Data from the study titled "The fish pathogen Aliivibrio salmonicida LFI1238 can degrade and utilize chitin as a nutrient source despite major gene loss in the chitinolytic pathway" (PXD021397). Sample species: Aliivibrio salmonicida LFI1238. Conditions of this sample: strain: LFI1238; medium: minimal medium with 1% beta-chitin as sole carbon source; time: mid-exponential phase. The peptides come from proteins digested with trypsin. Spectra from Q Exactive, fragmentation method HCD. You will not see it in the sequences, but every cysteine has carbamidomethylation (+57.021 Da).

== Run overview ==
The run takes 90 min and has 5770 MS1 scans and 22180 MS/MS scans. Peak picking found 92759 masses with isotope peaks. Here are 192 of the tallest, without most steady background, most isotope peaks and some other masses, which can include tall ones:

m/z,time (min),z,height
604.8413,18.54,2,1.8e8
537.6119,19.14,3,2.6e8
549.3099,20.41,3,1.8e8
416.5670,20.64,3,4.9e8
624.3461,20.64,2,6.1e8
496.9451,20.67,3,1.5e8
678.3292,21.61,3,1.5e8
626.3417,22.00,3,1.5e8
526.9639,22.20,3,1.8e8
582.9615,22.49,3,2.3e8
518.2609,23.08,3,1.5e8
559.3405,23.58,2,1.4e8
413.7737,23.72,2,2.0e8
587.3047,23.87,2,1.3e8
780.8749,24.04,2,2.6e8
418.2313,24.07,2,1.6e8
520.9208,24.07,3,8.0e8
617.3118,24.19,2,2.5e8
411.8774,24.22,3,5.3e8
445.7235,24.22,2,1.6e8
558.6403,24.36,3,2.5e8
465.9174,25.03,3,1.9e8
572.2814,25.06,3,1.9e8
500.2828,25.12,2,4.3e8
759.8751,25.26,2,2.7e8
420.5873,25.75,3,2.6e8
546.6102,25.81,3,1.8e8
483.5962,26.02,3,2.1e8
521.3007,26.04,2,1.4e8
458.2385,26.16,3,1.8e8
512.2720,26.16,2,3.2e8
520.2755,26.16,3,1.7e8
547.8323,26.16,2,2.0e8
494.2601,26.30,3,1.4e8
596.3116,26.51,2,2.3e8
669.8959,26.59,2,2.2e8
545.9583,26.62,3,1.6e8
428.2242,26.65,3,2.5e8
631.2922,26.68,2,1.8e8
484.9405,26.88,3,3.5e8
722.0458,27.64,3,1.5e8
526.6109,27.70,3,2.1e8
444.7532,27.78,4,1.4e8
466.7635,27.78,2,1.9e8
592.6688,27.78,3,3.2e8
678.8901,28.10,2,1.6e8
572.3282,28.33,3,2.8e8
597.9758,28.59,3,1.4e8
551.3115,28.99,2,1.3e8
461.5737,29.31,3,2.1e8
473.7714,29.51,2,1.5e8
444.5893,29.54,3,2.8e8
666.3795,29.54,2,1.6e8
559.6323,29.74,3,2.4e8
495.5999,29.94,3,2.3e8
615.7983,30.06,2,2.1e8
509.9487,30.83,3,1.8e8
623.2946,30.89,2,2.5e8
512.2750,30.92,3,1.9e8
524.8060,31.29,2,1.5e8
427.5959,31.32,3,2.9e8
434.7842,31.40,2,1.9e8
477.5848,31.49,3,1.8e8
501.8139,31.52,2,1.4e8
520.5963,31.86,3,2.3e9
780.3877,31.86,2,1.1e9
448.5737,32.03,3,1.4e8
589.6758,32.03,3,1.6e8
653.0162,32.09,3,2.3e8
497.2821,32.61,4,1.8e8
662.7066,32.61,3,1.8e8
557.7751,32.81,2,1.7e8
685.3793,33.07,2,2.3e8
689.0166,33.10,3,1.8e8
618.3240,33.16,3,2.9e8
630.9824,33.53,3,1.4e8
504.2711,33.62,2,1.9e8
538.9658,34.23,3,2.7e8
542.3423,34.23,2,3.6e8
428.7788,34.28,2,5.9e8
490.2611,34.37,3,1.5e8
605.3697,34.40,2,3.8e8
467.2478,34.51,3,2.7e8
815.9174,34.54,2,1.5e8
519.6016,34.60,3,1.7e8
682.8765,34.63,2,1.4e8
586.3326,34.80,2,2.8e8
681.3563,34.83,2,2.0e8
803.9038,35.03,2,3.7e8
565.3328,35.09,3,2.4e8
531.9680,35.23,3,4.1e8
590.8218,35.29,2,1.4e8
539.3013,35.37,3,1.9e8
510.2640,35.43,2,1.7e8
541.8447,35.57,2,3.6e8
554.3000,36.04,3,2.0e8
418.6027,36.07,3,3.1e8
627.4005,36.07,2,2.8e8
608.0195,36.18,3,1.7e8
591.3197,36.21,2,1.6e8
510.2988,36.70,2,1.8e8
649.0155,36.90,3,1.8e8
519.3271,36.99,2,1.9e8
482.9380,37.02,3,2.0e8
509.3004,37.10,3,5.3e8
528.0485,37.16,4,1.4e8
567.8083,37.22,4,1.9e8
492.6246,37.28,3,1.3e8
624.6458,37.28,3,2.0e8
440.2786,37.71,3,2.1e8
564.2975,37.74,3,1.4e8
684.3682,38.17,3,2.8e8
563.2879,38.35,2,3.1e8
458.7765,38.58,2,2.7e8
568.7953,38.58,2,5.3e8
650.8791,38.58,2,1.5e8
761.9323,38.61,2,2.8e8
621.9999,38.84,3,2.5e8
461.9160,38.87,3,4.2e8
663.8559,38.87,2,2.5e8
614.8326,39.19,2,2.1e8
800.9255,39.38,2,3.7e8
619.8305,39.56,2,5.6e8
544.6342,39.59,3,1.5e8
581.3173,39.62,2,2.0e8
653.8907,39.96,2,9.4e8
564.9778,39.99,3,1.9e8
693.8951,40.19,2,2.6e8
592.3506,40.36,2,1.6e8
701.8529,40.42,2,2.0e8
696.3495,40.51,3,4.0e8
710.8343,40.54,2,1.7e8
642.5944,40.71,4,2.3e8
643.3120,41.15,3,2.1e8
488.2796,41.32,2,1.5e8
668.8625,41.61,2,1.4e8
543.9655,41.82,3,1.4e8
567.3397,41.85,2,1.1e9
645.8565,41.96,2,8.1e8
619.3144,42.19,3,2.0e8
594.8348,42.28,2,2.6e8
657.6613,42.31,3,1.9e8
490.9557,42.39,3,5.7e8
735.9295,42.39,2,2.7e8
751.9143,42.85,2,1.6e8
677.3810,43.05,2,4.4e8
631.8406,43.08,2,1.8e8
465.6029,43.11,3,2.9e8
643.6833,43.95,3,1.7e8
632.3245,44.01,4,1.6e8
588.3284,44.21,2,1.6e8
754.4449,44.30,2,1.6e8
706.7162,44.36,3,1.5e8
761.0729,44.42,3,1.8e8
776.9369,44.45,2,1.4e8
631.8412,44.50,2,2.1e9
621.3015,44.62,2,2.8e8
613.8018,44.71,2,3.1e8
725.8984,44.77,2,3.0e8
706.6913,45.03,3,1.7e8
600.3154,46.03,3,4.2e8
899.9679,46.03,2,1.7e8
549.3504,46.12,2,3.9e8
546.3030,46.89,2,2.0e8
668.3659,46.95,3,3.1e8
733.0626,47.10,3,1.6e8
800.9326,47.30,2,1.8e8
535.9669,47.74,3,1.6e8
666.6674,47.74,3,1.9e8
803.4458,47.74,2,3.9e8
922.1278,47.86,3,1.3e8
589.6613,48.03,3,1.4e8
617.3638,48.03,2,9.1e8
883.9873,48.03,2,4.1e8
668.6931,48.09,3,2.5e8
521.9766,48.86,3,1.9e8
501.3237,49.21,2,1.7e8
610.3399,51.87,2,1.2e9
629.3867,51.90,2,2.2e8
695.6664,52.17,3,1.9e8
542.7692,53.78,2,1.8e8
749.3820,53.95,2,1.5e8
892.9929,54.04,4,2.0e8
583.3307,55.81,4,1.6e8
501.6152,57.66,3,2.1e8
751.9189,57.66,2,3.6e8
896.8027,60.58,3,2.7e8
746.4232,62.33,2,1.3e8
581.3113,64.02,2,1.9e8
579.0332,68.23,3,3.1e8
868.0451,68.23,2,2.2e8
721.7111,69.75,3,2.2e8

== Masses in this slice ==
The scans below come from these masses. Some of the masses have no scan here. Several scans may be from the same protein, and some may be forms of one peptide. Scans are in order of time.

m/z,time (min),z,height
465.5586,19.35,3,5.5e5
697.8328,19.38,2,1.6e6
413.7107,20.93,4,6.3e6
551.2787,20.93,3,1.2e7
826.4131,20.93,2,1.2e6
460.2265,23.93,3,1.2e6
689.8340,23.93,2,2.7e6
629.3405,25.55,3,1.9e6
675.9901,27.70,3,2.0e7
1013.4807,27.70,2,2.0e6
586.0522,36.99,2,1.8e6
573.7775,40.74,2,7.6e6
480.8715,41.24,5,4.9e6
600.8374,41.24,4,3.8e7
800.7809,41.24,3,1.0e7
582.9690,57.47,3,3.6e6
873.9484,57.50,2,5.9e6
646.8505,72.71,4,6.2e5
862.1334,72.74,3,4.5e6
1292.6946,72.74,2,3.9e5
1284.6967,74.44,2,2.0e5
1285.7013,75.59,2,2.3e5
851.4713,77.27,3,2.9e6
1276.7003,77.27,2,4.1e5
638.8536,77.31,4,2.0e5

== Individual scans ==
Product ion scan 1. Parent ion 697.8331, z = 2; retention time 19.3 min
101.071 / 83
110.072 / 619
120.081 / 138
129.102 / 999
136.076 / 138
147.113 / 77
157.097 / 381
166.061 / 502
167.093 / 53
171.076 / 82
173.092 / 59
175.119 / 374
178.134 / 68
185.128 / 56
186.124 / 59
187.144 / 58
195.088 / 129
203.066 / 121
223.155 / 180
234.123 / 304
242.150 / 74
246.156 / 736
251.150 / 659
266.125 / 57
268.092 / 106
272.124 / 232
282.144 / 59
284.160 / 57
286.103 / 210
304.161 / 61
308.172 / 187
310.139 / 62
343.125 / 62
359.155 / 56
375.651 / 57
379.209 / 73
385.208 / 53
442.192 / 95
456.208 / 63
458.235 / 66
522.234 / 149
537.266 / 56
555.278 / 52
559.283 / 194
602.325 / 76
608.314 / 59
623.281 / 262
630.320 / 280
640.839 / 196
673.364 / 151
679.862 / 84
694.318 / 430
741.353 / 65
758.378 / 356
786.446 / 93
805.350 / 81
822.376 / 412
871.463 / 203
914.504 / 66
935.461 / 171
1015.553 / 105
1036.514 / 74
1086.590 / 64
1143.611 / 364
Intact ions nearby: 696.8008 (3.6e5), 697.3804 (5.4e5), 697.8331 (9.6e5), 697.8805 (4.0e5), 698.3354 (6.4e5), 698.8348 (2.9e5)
Peptide call: GVDSTLQATAM[Oxidation]ER
Probability correct: 99%
Next best: -
From: Phenylalanine--tRNA ligase beta subunit (pheT, B6EN07)
Annotation:
175.119: y1
304.161: y2
522.234: y4
623.281: y5
694.318: y6
822.376: y7
935.461: y8
1036.514: y9
157.097: b2
272.124: b3
359.155: b4
458.235: y4-CH4SO
559.283: y5-CH4SO
630.320: y6-CH4SO
758.378: y7-CH4SO
805.350: y7-NH3
871.463: y8-CH4SO
442.192: b5-H2O
555.278: b6-H2O
129.102: a2
101.071: Imm-Q

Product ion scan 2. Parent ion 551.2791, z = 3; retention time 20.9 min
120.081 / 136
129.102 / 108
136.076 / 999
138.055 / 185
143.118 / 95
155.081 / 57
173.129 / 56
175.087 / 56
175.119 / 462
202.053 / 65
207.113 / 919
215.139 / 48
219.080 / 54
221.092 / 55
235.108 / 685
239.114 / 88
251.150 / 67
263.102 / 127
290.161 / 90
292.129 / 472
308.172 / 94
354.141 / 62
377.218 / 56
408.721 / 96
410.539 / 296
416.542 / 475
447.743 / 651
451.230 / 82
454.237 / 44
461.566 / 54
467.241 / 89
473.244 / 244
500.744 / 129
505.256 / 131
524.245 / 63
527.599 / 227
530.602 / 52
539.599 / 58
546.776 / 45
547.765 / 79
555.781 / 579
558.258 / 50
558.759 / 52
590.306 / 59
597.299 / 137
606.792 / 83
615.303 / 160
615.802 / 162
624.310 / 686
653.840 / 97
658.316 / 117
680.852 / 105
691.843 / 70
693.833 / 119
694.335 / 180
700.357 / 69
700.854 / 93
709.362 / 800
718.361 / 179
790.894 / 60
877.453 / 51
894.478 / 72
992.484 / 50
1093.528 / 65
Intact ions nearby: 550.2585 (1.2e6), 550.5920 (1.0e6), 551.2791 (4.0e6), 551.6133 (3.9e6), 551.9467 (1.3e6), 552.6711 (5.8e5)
Peptide call: AYGLHTDSSLRFER
Probability correct: 99%
Next best: -
From: Phenylalanine--tRNA ligase beta subunit (pheT, B6EN07)
Annotation:
175.119: y1
451.230: y3
894.478: y7
447.743: y7²⁺
505.256: y8²⁺
555.781: y9²⁺
624.310: y10²⁺
680.852: y11²⁺
454.237: y11³⁺
709.362: y12²⁺
473.244: y12³⁺
790.894: y13²⁺
527.599: y13³⁺
235.108: b2
292.129: b3
590.306: y4-NH3
877.453: y7-NH3
992.484: y8-NH3
1093.528: y9-NH3
546.776: y9-H2O²⁺
615.303: y10-H2O²⁺
615.802: y10-NH3²⁺
700.357: y12-H2O²⁺
700.854: y12-NH3²⁺
207.113: a2
221.092: int(YG)
239.114: int(HT)
251.150: int(LH)
308.172: int(GLH)
354.141: int(HTD)
120.081: Imm-F
136.076: Imm-Y

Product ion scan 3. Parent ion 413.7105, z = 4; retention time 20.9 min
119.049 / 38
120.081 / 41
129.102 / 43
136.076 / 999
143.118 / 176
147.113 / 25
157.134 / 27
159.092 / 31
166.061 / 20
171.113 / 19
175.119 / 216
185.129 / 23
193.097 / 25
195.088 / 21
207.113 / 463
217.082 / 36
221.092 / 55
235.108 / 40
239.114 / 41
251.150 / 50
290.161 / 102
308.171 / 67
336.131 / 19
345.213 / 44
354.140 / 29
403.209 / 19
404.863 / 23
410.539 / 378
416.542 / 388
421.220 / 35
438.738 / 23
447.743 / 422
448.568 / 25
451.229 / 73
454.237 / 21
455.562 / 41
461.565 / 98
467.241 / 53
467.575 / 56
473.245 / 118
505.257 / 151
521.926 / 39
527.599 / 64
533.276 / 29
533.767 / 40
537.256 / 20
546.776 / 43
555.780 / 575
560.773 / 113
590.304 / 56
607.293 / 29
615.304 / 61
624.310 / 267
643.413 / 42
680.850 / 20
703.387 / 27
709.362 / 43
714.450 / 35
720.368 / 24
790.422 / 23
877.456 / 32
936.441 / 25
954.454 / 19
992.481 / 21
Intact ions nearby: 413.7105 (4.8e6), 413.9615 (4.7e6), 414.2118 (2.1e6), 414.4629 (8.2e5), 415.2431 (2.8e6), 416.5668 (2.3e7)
The same neutral mass as scan 2, in a different charge state and at about the same time. The peaks in common include scan 2's y8²⁺, y9²⁺, y10²⁺, y11²⁺, y11³⁺, y12²⁺, y12³⁺ and y13³⁺.
Peptide call: AYGLHTDSSLRFER
Probability correct: 99%
Next best: -
From: Phenylalanine--tRNA ligase beta subunit (pheT, B6EN07)
Annotation:
175.119: y1
451.229: y3
447.743: y7²⁺
505.257: y8²⁺
555.780: y9²⁺
624.310: y10²⁺
416.542: y10³⁺
680.850: y11²⁺
454.237: y11³⁺
709.362: y12²⁺
473.245: y12³⁺
527.599: y13³⁺
235.108: b2
590.304: y4-NH3
703.387: y5-NH3
790.422: y6-NH3
877.456: y7-NH3
438.738: y7-H2O²⁺
992.481: y8-NH3
546.776: y9-H2O²⁺
615.304: y10-H2O²⁺
207.113: a2
143.118: int(GL-CO)
171.113: int(GL)
193.097: int(YG-CO)
217.082: int(TD)
221.092: int(YG)
239.114: int(HT)
251.150: int(LH)
308.171: int(GLH)
336.131: int(HTD-H2O)
354.140: int(HTD)
120.081: Imm-F
136.076: Imm-Y

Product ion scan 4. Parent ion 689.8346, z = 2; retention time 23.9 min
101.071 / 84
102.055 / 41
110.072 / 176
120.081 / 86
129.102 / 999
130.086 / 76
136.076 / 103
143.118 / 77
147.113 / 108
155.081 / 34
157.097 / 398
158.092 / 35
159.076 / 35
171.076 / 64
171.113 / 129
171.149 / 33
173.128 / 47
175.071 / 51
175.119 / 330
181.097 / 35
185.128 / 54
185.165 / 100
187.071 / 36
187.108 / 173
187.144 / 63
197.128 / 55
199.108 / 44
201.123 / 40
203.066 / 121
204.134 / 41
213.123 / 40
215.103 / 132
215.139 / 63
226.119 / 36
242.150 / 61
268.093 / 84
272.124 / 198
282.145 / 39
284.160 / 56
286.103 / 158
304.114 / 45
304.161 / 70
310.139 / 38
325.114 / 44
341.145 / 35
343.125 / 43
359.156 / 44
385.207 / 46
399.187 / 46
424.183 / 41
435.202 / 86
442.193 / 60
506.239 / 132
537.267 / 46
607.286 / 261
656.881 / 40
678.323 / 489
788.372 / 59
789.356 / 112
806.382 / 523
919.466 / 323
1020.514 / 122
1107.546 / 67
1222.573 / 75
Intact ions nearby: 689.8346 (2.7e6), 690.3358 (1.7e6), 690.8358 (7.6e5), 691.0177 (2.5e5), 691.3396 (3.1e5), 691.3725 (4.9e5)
Against scan 1, the neutral mass is about 16.00 Da lighter. Shared peaks include that scan's b2, b3, b4, y1 and y2. Moved by the same mass: that scan's y4 to 506.239, y5 to 607.286, y6 to 678.323, y7 to 806.382, y8 to 919.466.
Peptide call: GVDSTLQATAMER
Probability correct: 99%
Next best: -
From: Phenylalanine--tRNA ligase beta subunit (pheT, B6EN07)
Annotation:
175.119: y1
304.161: y2
435.202: y3
506.239: y4
607.286: y5
678.323: y6
806.382: y7
919.466: y8
1020.514: y9
1107.546: y10
1222.573: y11
157.097: b2
272.124: b3
359.156: b4
158.092: y1-NH3
788.372: y7-H2O
789.356: y7-NH3
341.145: b4-H2O
442.193: b5-H2O
129.102: a2
175.071: int(DS-CO)
187.108: int(VD-CO)
187.144: int(TL-CO)
197.128: int(TL-H2O)
203.066: int(DS)
215.103: int(VD)
215.139: int(TL)
242.150: int(LQ)
286.103: int(DST-H2O)
304.114: int(DST)
101.071: Imm-Q
102.055: Imm-E

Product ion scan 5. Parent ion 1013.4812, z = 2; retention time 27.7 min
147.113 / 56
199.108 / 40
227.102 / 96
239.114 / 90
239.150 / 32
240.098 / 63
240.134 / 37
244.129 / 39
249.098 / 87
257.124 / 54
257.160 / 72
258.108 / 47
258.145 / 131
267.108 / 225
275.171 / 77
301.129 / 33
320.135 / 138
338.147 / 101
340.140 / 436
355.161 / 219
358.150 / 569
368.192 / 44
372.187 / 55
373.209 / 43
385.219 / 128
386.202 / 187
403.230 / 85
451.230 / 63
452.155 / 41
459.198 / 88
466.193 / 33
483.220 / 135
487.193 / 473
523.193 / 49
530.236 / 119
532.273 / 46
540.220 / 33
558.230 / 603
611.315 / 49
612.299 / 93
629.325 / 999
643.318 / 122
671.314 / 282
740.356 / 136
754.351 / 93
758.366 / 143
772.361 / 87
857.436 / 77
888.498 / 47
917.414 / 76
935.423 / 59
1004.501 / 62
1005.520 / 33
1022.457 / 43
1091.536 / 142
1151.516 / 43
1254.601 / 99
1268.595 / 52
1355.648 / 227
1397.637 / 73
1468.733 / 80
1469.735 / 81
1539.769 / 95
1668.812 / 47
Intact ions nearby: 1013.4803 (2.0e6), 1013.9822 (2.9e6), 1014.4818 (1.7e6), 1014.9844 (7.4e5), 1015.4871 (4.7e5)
Peptide call: GYHEAITYSFVEPEQQK
Probability correct: 99%
Next best: -
From: Phenylalanine--tRNA ligase beta subunit (pheT, B6EN07)
Annotation:
147.113: y1
275.171: y2
403.230: y3
532.273: y4
629.325: y5
758.366: y6
857.436: y7
1004.501: y8
1091.536: y9
1254.601: y10
1355.648: y11
1468.733: y12
1539.769: y13
1668.812: y14
358.150: b3
487.193: b4
558.230: b5
671.314: b6
772.361: b7
935.423: b8
1022.457: b9
1268.595: b11
1397.637: b12
257.160: y2-H2O
258.145: y2-NH3
385.219: y3-H2O
386.202: y3-NH3
611.315: y5-H2O
612.299: y5-NH3
740.356: y6-H2O
340.140: b3-H2O
540.220: b5-H2O
754.351: b7-H2O
917.414: b8-H2O
1151.516: b10-H2O
459.198: a4
530.236: a5
643.318: a6
199.108: int(EP-CO)
227.102: int(EP)
239.114: int(HE-CO)
240.098: int(EQ-H2O)
249.098: int(HE-H2O)
257.124: int(QQ)
258.108: int(EQ)
267.108: int(HE)
301.129: int(YH)
320.135: int(HEA-H2O)
338.147: int(HEA)
355.161: int(PEQ)
451.230: int(HEAI)
483.220: int(PEQQ)
1469.735: y12 iso1

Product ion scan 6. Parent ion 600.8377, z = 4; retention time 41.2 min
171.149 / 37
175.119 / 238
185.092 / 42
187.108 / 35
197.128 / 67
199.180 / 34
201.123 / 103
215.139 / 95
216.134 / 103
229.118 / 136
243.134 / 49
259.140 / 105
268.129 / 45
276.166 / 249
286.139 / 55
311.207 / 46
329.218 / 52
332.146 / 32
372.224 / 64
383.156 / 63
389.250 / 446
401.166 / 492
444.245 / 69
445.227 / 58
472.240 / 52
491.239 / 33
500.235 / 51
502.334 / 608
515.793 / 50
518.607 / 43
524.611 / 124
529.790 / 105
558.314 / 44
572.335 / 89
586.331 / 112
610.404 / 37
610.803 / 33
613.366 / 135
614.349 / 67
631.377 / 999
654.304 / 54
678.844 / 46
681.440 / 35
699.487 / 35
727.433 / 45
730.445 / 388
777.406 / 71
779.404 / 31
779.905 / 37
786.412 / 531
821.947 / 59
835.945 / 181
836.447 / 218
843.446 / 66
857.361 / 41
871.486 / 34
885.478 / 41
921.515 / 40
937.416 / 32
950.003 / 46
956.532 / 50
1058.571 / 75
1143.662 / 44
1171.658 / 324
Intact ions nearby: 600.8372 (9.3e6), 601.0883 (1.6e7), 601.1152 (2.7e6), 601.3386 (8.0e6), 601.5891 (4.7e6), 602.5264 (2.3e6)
Peptide call: SKLDGLLGHHIPSTDVVEILTR
Probability correct: 99%
Next best: -
From: Phenylalanine--tRNA ligase beta subunit (pheT, B6EN07)
Annotation:
175.119: y1
276.166: y2
389.250: y3
502.334: y4
631.377: y5
730.445: y6
216.134: b2
329.218: b3
444.245: b4
614.349: b6
727.433: b7
921.515: b9
1058.571: b10
529.790: b10²⁺
1171.658: b11
586.331: b11²⁺
786.412: b15²⁺
524.611: b15³⁺
835.945: b16²⁺
885.478: b17²⁺
950.003: b18²⁺
259.140: y2-NH3
372.224: y3-NH3
613.366: y5-H2O
311.207: b3-H2O
777.406: b15-H2O²⁺
1143.662: a11
185.092: int(PS)
197.128: int(LT-H2O)
201.123: int(LD-CO)
215.139: int(LT)
229.118: int(LD)
243.134: int(EI)
286.139: int(LDG)
332.146: int(GHH)
401.166: int(PSTD)
445.227: int(LGHH)
500.235: int(PSTDV)
836.447: b16²⁺ iso1

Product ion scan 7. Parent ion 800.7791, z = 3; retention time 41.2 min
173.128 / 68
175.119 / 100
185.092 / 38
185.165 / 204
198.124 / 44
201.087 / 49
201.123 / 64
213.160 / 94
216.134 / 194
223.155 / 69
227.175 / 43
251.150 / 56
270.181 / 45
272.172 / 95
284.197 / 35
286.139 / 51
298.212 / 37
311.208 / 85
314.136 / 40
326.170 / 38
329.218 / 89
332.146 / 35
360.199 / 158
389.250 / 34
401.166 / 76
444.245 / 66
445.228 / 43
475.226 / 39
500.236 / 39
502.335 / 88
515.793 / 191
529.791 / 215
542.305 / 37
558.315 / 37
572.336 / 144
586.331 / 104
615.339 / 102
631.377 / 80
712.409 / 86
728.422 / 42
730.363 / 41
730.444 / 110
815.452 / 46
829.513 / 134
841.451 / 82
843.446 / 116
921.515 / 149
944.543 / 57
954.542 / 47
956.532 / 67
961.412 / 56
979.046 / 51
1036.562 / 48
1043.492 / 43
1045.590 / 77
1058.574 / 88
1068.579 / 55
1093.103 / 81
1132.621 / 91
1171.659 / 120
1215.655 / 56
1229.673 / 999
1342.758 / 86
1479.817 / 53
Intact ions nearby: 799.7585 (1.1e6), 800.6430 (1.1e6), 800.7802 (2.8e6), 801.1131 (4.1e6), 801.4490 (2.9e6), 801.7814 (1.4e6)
Same neutral mass as scan 6, in a different charge state and at about the same time. Shared peaks include scan 6's b10²⁺, b11, b11²⁺, y1, y3, y4, y5 and y6.
Peptide call: SKLDGLLGHHIPSTDVVEILTR
Probability correct: 99%
Next best: -
From: Phenylalanine--tRNA ligase beta subunit (pheT, B6EN07)
Annotation:
175.119: y1
389.250: y3
502.335: y4
631.377: y5
730.444: y6
829.513: y7
944.543: y8
1045.590: y9
1132.621: y10
1229.673: y11
615.339: y11²⁺
1342.758: y12
1479.817: y13
979.046: y18²⁺
1036.562: y19²⁺
1093.103: y20²⁺
216.134: b2
329.218: b3
444.245: b4
921.515: b9
1058.574: b10
529.791: b10²⁺
1171.659: b11
586.331: b11²⁺
198.124: b2-H2O
311.208: b3-H2O
185.092: int(PS)
223.155: int(HI-CO)
227.175: int(LL)
251.150: int(HI)
284.197: int(GLL)
286.139: int(LDG)
332.146: int(GHH)
401.166: int(PSTD)
445.228: int(LGHH)
500.236: int(PSTDV)

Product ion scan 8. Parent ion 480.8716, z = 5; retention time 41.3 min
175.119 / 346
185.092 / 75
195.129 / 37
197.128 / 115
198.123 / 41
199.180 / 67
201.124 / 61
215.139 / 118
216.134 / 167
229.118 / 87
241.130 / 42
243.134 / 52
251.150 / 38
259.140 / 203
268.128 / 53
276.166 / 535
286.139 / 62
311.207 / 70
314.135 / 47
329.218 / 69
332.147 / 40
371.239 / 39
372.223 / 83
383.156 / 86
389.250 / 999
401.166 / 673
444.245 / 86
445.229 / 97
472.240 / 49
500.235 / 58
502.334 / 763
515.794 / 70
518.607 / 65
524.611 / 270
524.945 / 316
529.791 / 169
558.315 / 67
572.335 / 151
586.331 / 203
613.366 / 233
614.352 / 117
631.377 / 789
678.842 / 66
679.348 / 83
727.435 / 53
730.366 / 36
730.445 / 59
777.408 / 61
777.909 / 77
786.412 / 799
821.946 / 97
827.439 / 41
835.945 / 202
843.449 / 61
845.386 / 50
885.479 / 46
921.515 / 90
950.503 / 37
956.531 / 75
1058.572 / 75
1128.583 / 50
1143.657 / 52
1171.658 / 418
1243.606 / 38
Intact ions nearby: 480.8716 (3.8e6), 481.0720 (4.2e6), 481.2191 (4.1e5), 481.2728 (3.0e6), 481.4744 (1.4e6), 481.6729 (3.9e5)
The same neutral mass as scan 6, in a different charge state and at about the same time. Shared peaks include scan 6's b16²⁺, b17²⁺, y1, y2, y3, y4, y5 and y6.
Peptide call: SKLDGLLGHHIPSTDVVEILTR
Probability correct: 99%
Next best: -
From: Phenylalanine--tRNA ligase beta subunit (pheT, B6EN07)
Annotation:
175.119: y1
276.166: y2
389.250: y3
195.129: y3²⁺
502.334: y4
631.377: y5
730.445: y6
216.134: b2
329.218: b3
444.245: b4
614.352: b6
727.435: b7
921.515: b9
1058.572: b10
529.791: b10²⁺
1171.658: b11
586.331: b11²⁺
786.412: b15²⁺
524.611: b15³⁺
835.945: b16²⁺
885.479: b17²⁺
259.140: y2-NH3
371.239: y3-H2O
372.223: y3-NH3
613.366: y5-H2O
198.123: b2-H2O
311.207: b3-H2O
777.408: b15-H2O²⁺
827.439: b16-NH3²⁺
1143.657: a11
185.092: int(PS)
197.128: int(LT-H2O)
201.124: int(LD-CO)
215.139: int(LT)
229.118: int(LD)
243.134: int(EI)
251.150: int(HI)
286.139: int(LDG)
332.147: int(GHH)
401.166: int(PSTD)
445.229: int(LGHH)
500.235: int(PSTDV)
524.945: b15³⁺ iso1
777.909: b15-H2O²⁺ iso1

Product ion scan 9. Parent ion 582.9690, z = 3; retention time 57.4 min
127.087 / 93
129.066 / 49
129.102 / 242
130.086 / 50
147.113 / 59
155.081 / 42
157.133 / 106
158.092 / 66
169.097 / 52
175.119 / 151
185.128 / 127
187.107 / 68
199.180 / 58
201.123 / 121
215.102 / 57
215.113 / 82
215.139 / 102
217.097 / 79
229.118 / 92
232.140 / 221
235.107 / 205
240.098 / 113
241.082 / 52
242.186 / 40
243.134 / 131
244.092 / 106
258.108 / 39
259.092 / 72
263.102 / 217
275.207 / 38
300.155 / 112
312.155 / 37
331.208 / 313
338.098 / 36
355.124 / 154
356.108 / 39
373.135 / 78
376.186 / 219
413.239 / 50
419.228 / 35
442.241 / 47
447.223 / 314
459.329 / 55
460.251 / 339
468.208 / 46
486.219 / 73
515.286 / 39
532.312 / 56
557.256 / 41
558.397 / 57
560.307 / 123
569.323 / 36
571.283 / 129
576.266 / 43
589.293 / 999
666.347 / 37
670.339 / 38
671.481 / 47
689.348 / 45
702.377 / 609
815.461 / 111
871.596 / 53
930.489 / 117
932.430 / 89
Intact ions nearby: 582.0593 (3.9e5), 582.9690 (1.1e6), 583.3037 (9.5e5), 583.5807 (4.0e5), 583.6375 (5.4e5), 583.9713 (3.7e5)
Peptide call: FDIAIEQDLIEEVGR
Probability correct: 99%
Next best: -
From: Phenylalanine--tRNA ligase beta subunit (pheT, B6EN07)
Annotation:
175.119: y1
232.140: y2
331.208: y3
460.251: y4
589.293: y5
702.377: y6
815.461: y7
930.489: y8
263.102: b2
376.186: b3
447.223: b4
560.307: b5
689.348: b6
932.430: b8
158.092: y1-NH3
215.113: y2-NH3
442.241: y4-H2O
571.283: y5-H2O
235.107: a2
419.228: a4
532.312: a5
157.133: int(IA-CO)
185.128: int(IA)
201.123: int(DI-CO)
215.139: int(IE-CO)
229.118: int(DI)
240.098: int(EQ-H2O)
241.082: int(EE-H2O)
243.134: int(IE)
244.092: int(QD)
258.108: int(EQ)
259.092: int(EE)
300.155: int(DIA)
355.124: int(EQD-H2O)
373.135: int(EQD)
413.239: int(DIAI)
486.219: int(IEQD)
Likely co-fragmented peptide: VDFDGAQLKENLESLLVALKK, 4+, precursor 583.33. Ions: y1 147.113, b2 215.102, y2 275.207, y4 459.329, y5 558.397, y6 671.481, y8 871.596

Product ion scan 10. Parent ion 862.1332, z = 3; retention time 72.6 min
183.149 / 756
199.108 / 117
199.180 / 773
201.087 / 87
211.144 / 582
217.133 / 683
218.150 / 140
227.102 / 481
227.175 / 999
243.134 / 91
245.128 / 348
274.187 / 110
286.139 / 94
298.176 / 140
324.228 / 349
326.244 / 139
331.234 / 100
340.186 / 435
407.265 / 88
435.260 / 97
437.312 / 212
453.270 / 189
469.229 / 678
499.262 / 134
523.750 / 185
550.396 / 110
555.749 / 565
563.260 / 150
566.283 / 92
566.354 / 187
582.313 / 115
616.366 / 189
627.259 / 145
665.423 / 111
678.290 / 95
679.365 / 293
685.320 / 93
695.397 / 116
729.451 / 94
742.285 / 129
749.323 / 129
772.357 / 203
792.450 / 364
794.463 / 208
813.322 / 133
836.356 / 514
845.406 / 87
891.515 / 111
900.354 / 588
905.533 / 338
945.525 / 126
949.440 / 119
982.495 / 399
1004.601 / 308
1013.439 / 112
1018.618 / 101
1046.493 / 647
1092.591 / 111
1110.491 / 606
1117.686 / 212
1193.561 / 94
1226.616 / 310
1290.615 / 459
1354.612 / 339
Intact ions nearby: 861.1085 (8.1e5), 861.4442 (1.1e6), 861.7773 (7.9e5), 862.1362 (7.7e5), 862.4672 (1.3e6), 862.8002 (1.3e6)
Peptide call: LIVPEIEPLILPFPISADM[Oxidation]SAM[Oxidation]R
Probability correct: 99%
Next best: -
From: Phenylalanine--tRNA ligase beta subunit (pheT, B6EN07)
Annotation:
627.259: y5
742.285: y6
813.322: y7
900.354: y8
1013.439: y9
1110.491: y10
555.749: y10²⁺
1354.612: y12
227.175: b2
326.244: b3
665.423: b6
794.463: b7
891.515: b8
1004.601: b9
1117.686: b10
563.260: y5-CH4SO
678.290: y6-CH4SO
749.323: y7-CH4SO
836.356: y8-CH4SO
949.440: y9-CH4SO
1046.493: y10-CH4SO
523.750: y10-CH4SO²⁺
1193.561: y11-CH4SO
1290.615: y12-CH4SO
199.180: a2
298.176: int(PIS)
324.228: int(PLI)
340.186: int(PEI)
437.312: int(PLIL)
453.270: int(IEPL)
469.229: int(PEIE)
566.283: int(PEIEP)
679.365: int(PEIEPL)

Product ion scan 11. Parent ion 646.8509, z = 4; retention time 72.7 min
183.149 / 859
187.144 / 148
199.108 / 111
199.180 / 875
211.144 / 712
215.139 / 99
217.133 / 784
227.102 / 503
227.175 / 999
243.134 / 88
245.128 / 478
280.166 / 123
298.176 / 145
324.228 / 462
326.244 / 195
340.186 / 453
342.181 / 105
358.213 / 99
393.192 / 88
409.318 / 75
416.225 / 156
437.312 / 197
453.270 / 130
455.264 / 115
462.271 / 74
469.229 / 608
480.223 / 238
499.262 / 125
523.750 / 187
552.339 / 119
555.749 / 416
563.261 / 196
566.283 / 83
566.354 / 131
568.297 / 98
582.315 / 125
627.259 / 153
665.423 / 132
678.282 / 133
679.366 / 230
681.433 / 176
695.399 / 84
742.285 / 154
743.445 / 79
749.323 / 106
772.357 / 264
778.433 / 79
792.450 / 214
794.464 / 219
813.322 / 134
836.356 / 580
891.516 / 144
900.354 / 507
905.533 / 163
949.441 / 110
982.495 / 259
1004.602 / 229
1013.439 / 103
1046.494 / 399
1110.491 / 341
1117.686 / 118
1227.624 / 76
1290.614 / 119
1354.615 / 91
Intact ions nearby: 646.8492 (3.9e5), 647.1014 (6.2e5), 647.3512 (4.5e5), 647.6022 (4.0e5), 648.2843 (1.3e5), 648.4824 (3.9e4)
The same neutral mass as scan 10, in a different charge state and at about the same time. The peaks in common include scan 10's y5, y6, y7, y8, y9, y10, y10²⁺ and y12.
Peptide call: LIVPEIEPLILPFPISADM[Oxidation]SAM[Oxidation]R
Probability correct: 99%
Next best: -
From: Phenylalanine--tRNA ligase beta subunit (pheT, B6EN07)
Annotation:
393.192: y3
480.223: y4
627.259: y5
742.285: y6
813.322: y7
900.354: y8
1013.439: y9
1110.491: y10
555.749: y10²⁺
1354.615: y12
227.175: b2
326.244: b3
552.339: b5
665.423: b6
794.464: b7
891.516: b8
1004.602: b9
1117.686: b10
416.225: y4-CH4SO
563.261: y5-CH4SO
678.282: y6-CH4SO
749.323: y7-CH4SO
836.356: y8-CH4SO
949.441: y9-CH4SO
1046.494: y10-CH4SO
523.750: y10-CH4SO²⁺
1290.614: y12-CH4SO
199.180: a2
280.166: int(PIS-H2O)
298.176: int(PIS)
324.228: int(PLI)
340.186: int(PEI)
342.181: int(PFP)
358.213: int(LPF)
437.312: int(PLIL)
453.270: int(IEPL)
455.264: int(LPFP)
469.229: int(PEIE)
566.283: int(PEIEP)
679.366: int(PEIEPL)
681.433: int(PLILPF)

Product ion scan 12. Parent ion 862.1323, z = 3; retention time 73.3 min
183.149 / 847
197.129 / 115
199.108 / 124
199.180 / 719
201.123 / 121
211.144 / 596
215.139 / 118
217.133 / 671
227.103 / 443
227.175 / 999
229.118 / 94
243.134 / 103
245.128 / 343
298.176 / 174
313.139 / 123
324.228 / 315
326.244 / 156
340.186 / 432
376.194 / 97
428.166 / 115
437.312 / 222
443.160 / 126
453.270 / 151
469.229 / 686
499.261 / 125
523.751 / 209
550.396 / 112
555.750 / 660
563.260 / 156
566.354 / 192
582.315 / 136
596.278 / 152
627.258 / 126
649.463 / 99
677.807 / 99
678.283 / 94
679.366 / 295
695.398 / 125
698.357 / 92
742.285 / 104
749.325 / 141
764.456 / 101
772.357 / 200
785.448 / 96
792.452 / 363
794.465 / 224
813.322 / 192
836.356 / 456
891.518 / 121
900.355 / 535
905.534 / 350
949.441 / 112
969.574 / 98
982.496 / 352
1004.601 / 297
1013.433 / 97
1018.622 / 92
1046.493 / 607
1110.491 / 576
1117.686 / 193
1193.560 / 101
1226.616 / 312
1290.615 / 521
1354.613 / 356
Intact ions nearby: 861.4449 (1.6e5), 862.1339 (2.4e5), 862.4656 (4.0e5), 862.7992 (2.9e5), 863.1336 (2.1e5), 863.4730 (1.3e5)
Same neutral mass as scan 11, at another charge. The peaks in common include scan 11's y5, y6, y7, y8, y9, y10, y10²⁺ and y12.
Peptide call: LIVPEIEPLILPFPISADM[Oxidation]SAM[Oxidation]R
Probability correct: 99%
Next best: -
From: Phenylalanine--tRNA ligase beta subunit (pheT, B6EN07)
Annotation:
627.258: y5
742.285: y6
813.322: y7
900.355: y8
1013.433: y9
1110.491: y10
555.750: y10²⁺
1354.613: y12
677.807: y12²⁺
227.175: b2
326.244: b3
794.465: b7
891.518: b8
1004.601: b9
1117.686: b10
563.260: y5-CH4SO
678.283: y6-CH4SO
749.325: y7-CH4SO
836.356: y8-CH4SO
949.441: y9-CH4SO
1046.493: y10-CH4SO
523.751: y10-CH4SO²⁺
1193.560: y11-CH4SO
1290.615: y12-CH4SO
199.180: a2
298.176: int(PIS)
324.228: int(PLI)
340.186: int(PEI)
437.312: int(PLIL)
453.270: int(IEPL)
469.229: int(PEIE)
679.366: int(PEIEPL)

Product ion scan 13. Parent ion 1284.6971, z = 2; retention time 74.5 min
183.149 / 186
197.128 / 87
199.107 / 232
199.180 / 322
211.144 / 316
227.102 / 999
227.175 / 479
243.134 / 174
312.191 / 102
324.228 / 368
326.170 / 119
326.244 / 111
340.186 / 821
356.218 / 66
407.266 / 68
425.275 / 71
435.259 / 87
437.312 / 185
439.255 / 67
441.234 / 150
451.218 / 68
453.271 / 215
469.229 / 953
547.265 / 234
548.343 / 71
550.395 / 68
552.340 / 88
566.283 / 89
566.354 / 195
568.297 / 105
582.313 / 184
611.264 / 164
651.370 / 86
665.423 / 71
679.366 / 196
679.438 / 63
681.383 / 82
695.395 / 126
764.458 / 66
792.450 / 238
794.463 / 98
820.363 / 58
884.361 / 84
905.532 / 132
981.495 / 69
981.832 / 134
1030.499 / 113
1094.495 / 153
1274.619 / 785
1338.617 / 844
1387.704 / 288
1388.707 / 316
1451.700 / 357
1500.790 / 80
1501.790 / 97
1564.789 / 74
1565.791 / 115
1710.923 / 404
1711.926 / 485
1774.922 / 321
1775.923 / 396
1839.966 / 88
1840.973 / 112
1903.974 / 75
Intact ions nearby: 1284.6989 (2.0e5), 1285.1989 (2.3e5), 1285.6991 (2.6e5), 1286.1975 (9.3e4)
Compared with scan 11, this peptide measures about 15.99 Da lighter. The peaks in common include scan 11's b2, b3, b5, b6 and b7. Moved by the same mass: that scan's y5 to 611.264, y8 to 884.361, y10 to 1094.495, y12 to 1338.617.
Peptide call: LIVPEIEPLILPFPISADM[Oxidation]SAMR
Probability correct: 55%
Next best: LIVPEIEPLILPFPISADMSAM[Oxidation]R (prob. 45%)
The doubt is over which residue is modified.
From: Phenylalanine--tRNA ligase beta subunit (pheT, B6EN07)
Annotation under the best match:
611.264: y5
884.361: y8
1094.495: y10
1338.617: y12
1451.700: y13
1564.789: y14
1774.922: y16
1903.974: y17
227.175: b2
326.244: b3
552.340: b5
665.423: b6
794.463: b7
547.265: y5-CH4SO
820.363: y8-CH4SO
1030.499: y10-CH4SO
1274.619: y12-CH4SO
1387.704: y13-CH4SO
1500.790: y14-CH4SO
1710.923: y16-CH4SO
1839.966: y17-CH4SO
199.180: a2
324.228: int(PLI)
326.170: int(VPE)
340.186: int(PEI)
437.312: int(PLIL)
439.255: int(IVPE)
453.271: int(IEPL)
469.229: int(PEIE)
566.283: int(PEIEP)
679.366: int(PEIEPL)
1388.707: y13-CH4SO iso1
1501.790: y14-CH4SO iso1
1565.791: y14 iso1
1711.926: y16-CH4SO iso1
1775.923: y16 iso1
1840.973: y17-CH4SO iso1

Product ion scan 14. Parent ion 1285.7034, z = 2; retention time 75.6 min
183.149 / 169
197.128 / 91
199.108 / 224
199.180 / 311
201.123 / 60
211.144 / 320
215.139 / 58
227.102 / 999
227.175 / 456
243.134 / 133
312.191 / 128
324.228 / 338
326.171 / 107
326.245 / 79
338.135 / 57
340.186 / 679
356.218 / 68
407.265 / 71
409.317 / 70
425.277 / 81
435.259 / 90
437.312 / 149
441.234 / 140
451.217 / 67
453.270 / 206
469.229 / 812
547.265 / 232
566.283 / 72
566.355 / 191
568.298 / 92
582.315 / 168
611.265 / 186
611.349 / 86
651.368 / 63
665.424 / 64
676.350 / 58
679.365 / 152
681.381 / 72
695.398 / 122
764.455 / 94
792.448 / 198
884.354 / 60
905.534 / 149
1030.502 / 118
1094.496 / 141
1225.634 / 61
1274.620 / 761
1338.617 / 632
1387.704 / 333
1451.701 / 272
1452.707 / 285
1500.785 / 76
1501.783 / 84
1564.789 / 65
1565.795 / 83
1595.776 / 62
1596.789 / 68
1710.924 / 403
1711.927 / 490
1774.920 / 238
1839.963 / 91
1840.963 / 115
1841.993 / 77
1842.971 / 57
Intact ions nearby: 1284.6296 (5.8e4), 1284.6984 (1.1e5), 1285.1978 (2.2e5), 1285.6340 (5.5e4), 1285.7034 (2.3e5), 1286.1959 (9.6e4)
Peptide call: LIVPEIEPLILPFPISADM[Oxidation]SAMR picked at isotope +2
Probability correct: 45%
Next best: LIVPEIEPLILPFPISADMSAM[Oxidation]R picked at isotope +2 (prob. 45%)
The doubt is over which residue is modified.
From: Phenylalanine--tRNA ligase beta subunit (pheT, B6EN07)
Annotation under the best match:
611.265: y5
884.354: y8
1094.496: y10
1338.617: y12
1451.701: y13
1564.789: y14
1774.920: y16
227.175: b2
326.245: b3
665.424: b6
547.265: y5-CH4SO
1030.502: y10-CH4SO
1274.620: y12-CH4SO
1387.704: y13-CH4SO
1500.785: y14-CH4SO
1710.924: y16-CH4SO
1839.963: y17-CH4SO
199.180: a2
1452.707: y13 iso1
1501.783: y14-CH4SO iso1
1565.795: y14 iso1
1711.927: y16-CH4SO iso1
1840.963: y17-CH4SO iso1

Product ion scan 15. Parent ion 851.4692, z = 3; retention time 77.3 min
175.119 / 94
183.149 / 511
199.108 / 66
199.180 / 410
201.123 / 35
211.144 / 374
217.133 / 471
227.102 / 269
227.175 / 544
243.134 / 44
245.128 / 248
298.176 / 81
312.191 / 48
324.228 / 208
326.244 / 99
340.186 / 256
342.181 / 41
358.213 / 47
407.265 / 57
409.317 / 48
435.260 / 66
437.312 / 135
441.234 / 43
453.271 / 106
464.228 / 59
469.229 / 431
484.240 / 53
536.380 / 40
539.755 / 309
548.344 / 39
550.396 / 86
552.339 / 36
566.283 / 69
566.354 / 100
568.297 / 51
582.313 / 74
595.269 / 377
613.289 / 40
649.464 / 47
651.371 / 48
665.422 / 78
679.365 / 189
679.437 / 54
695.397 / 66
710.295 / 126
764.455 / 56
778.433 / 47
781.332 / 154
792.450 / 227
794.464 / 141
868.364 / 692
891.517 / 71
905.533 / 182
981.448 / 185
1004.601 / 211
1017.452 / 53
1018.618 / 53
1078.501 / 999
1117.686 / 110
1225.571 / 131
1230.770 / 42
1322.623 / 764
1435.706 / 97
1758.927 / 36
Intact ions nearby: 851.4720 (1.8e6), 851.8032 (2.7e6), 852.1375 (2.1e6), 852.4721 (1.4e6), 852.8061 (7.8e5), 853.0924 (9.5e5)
Against scan 11, the neutral mass is about 31.99 Da lighter. Shared peaks include scan 11's b2, b3, b5, b6, b7, b8, b9 and b10. Shifted by that mass: that scan's y5 to 595.269, y6 to 710.295, y7 to 781.332, y8 to 868.364, y9 to 981.448.
Peptide call: LIVPEIEPLILPFPISADMSAMR
Probability correct: 99%
Next best: -
From: Phenylalanine--tRNA ligase beta subunit (pheT, B6EN07)
Annotation:
175.119: y1
464.228: y4
595.269: y5
710.295: y6
781.332: y7
868.364: y8
981.448: y9
1078.501: y10
539.755: y10²⁺
1225.571: y11
613.289: y11²⁺
1322.623: y12
1435.706: y13
1758.927: y16
227.175: b2
326.244: b3
552.339: b5
665.422: b6
794.464: b7
891.517: b8
1004.601: b9
1117.686: b10
1230.770: b11
199.180: a2
183.149: int(PL-CO)
199.108: int(PE-CO)
201.123: int(IS)
211.144: int(PL)
217.133: int(PF-CO)
227.102: int(PE)
243.134: int(EI)
245.128: int(PF)
298.176: int(PIS)
324.228: int(PLI)
340.186: int(PEI)
342.181: int(PFP)
358.213: int(LPF)
437.312: int(PLIL)
453.271: int(IEPL)
469.229: int(PEIE)
484.240: int(PISAD)
566.283: int(PEIEP)
679.365: int(PEIEPL)

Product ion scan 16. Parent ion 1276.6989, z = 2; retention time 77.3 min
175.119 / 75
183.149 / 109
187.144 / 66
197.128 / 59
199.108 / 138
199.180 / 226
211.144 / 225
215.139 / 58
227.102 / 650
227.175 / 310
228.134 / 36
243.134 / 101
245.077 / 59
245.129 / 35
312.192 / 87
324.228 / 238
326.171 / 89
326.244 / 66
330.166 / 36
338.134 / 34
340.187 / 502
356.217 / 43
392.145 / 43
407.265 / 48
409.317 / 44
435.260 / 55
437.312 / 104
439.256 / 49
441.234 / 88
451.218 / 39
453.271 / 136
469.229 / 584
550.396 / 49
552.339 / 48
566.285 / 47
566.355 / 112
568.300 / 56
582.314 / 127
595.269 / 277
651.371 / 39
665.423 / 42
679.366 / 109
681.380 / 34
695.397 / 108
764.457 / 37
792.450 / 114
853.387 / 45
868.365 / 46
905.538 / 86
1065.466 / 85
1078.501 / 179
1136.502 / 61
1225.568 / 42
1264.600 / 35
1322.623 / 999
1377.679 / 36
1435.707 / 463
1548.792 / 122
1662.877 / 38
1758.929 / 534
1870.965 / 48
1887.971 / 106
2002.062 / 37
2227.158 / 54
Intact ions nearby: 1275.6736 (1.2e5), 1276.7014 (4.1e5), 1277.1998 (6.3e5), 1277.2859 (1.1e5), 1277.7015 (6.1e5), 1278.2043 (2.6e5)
The same neutral mass as scan 15, at another charge and at about the same time. Recurring here: scan 15's y1, y5, y8, y10, y11, y12, y13 and y16.
Peptide call: LIVPEIEPLILPFPISADMSAMR
Probability correct: 99%
Next best: -
From: Phenylalanine--tRNA ligase beta subunit (pheT, B6EN07)
Annotation:
175.119: y1
595.269: y5
868.365: y8
1078.501: y10
1225.568: y11
1322.623: y12
1435.707: y13
1548.792: y14
1758.929: y16
1887.971: y17
2227.158: y20
227.175: b2
326.244: b3
552.339: b5
665.423: b6
199.180: a2
183.149: int(PL-CO)
197.128: int(VP)
199.108: int(PE-CO)
211.144: int(PL)
215.139: int(EI-CO)
227.102: int(PE)
243.134: int(EI)
245.129: int(PF)
324.228: int(PLI)
326.171: int(VPE)
340.187: int(PEI)
437.312: int(PLIL)
439.256: int(IVPE)
453.271: int(IEPL)
469.229: int(PEIE)
566.285: int(PEIEP)
679.366: int(PEIEPL)

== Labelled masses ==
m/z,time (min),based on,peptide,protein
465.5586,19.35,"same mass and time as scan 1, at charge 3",GVDSTLQATAM[Oxidation]ER,pheT
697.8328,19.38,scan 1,GVDSTLQATAM[Oxidation]ER,pheT
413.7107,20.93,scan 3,AYGLHTDSSLRFER,pheT
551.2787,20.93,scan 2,AYGLHTDSSLRFER,pheT
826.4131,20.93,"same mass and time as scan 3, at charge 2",AYGLHTDSSLRFER,pheT
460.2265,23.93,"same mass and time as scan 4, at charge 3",GVDSTLQATAMER,pheT
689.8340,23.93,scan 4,GVDSTLQATAMER,pheT
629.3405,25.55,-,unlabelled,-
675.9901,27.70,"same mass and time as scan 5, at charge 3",GYHEAITYSFVEPEQQK,pheT
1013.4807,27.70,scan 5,GYHEAITYSFVEPEQQK,pheT
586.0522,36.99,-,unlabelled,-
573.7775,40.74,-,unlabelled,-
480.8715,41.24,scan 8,SKLDGLLGHHIPSTDVVEILTR,pheT
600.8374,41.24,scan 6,SKLDGLLGHHIPSTDVVEILTR,pheT
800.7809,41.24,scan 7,SKLDGLLGHHIPSTDVVEILTR,pheT
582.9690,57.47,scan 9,FDIAIEQDLIEEVGR,pheT
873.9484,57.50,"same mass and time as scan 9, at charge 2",FDIAIEQDLIEEVGR,pheT
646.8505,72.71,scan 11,LIVPEIEPLILPFPISADM[Oxidation]SAM[Oxidation]R,pheT
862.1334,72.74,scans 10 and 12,LIVPEIEPLILPFPISADM[Oxidation]SAM[Oxidation]R,pheT
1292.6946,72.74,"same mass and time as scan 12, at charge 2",LIVPEIEPLILPFPISADM[Oxidation]SAM[Oxidation]R,pheT
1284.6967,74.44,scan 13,LIVPEIEPLILPFPISADM[Oxidation]SAMR (site uncertain),pheT
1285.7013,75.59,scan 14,LIVPEIEPLILPFPISADM[Oxidation]SAMR picked at isotope +2 (site uncertain),pheT
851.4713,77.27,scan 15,LIVPEIEPLILPFPISADMSAMR,pheT
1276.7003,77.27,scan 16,LIVPEIEPLILPFPISADMSAMR,pheT
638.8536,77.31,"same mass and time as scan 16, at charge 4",LIVPEIEPLILPFPISADMSAMR,pheT

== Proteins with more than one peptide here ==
- Scans 1, 2, 3, 4, 5, 6, 7, 8, 9, 10, 11, 12, 13, 14, 15 and 16: 6 peptides of Phenylalanine--tRNA ligase beta subunit (pheT, B6EN07). These scans cover residues 349-375, 411-432, 453-467 and 506-545 of its 795 residues.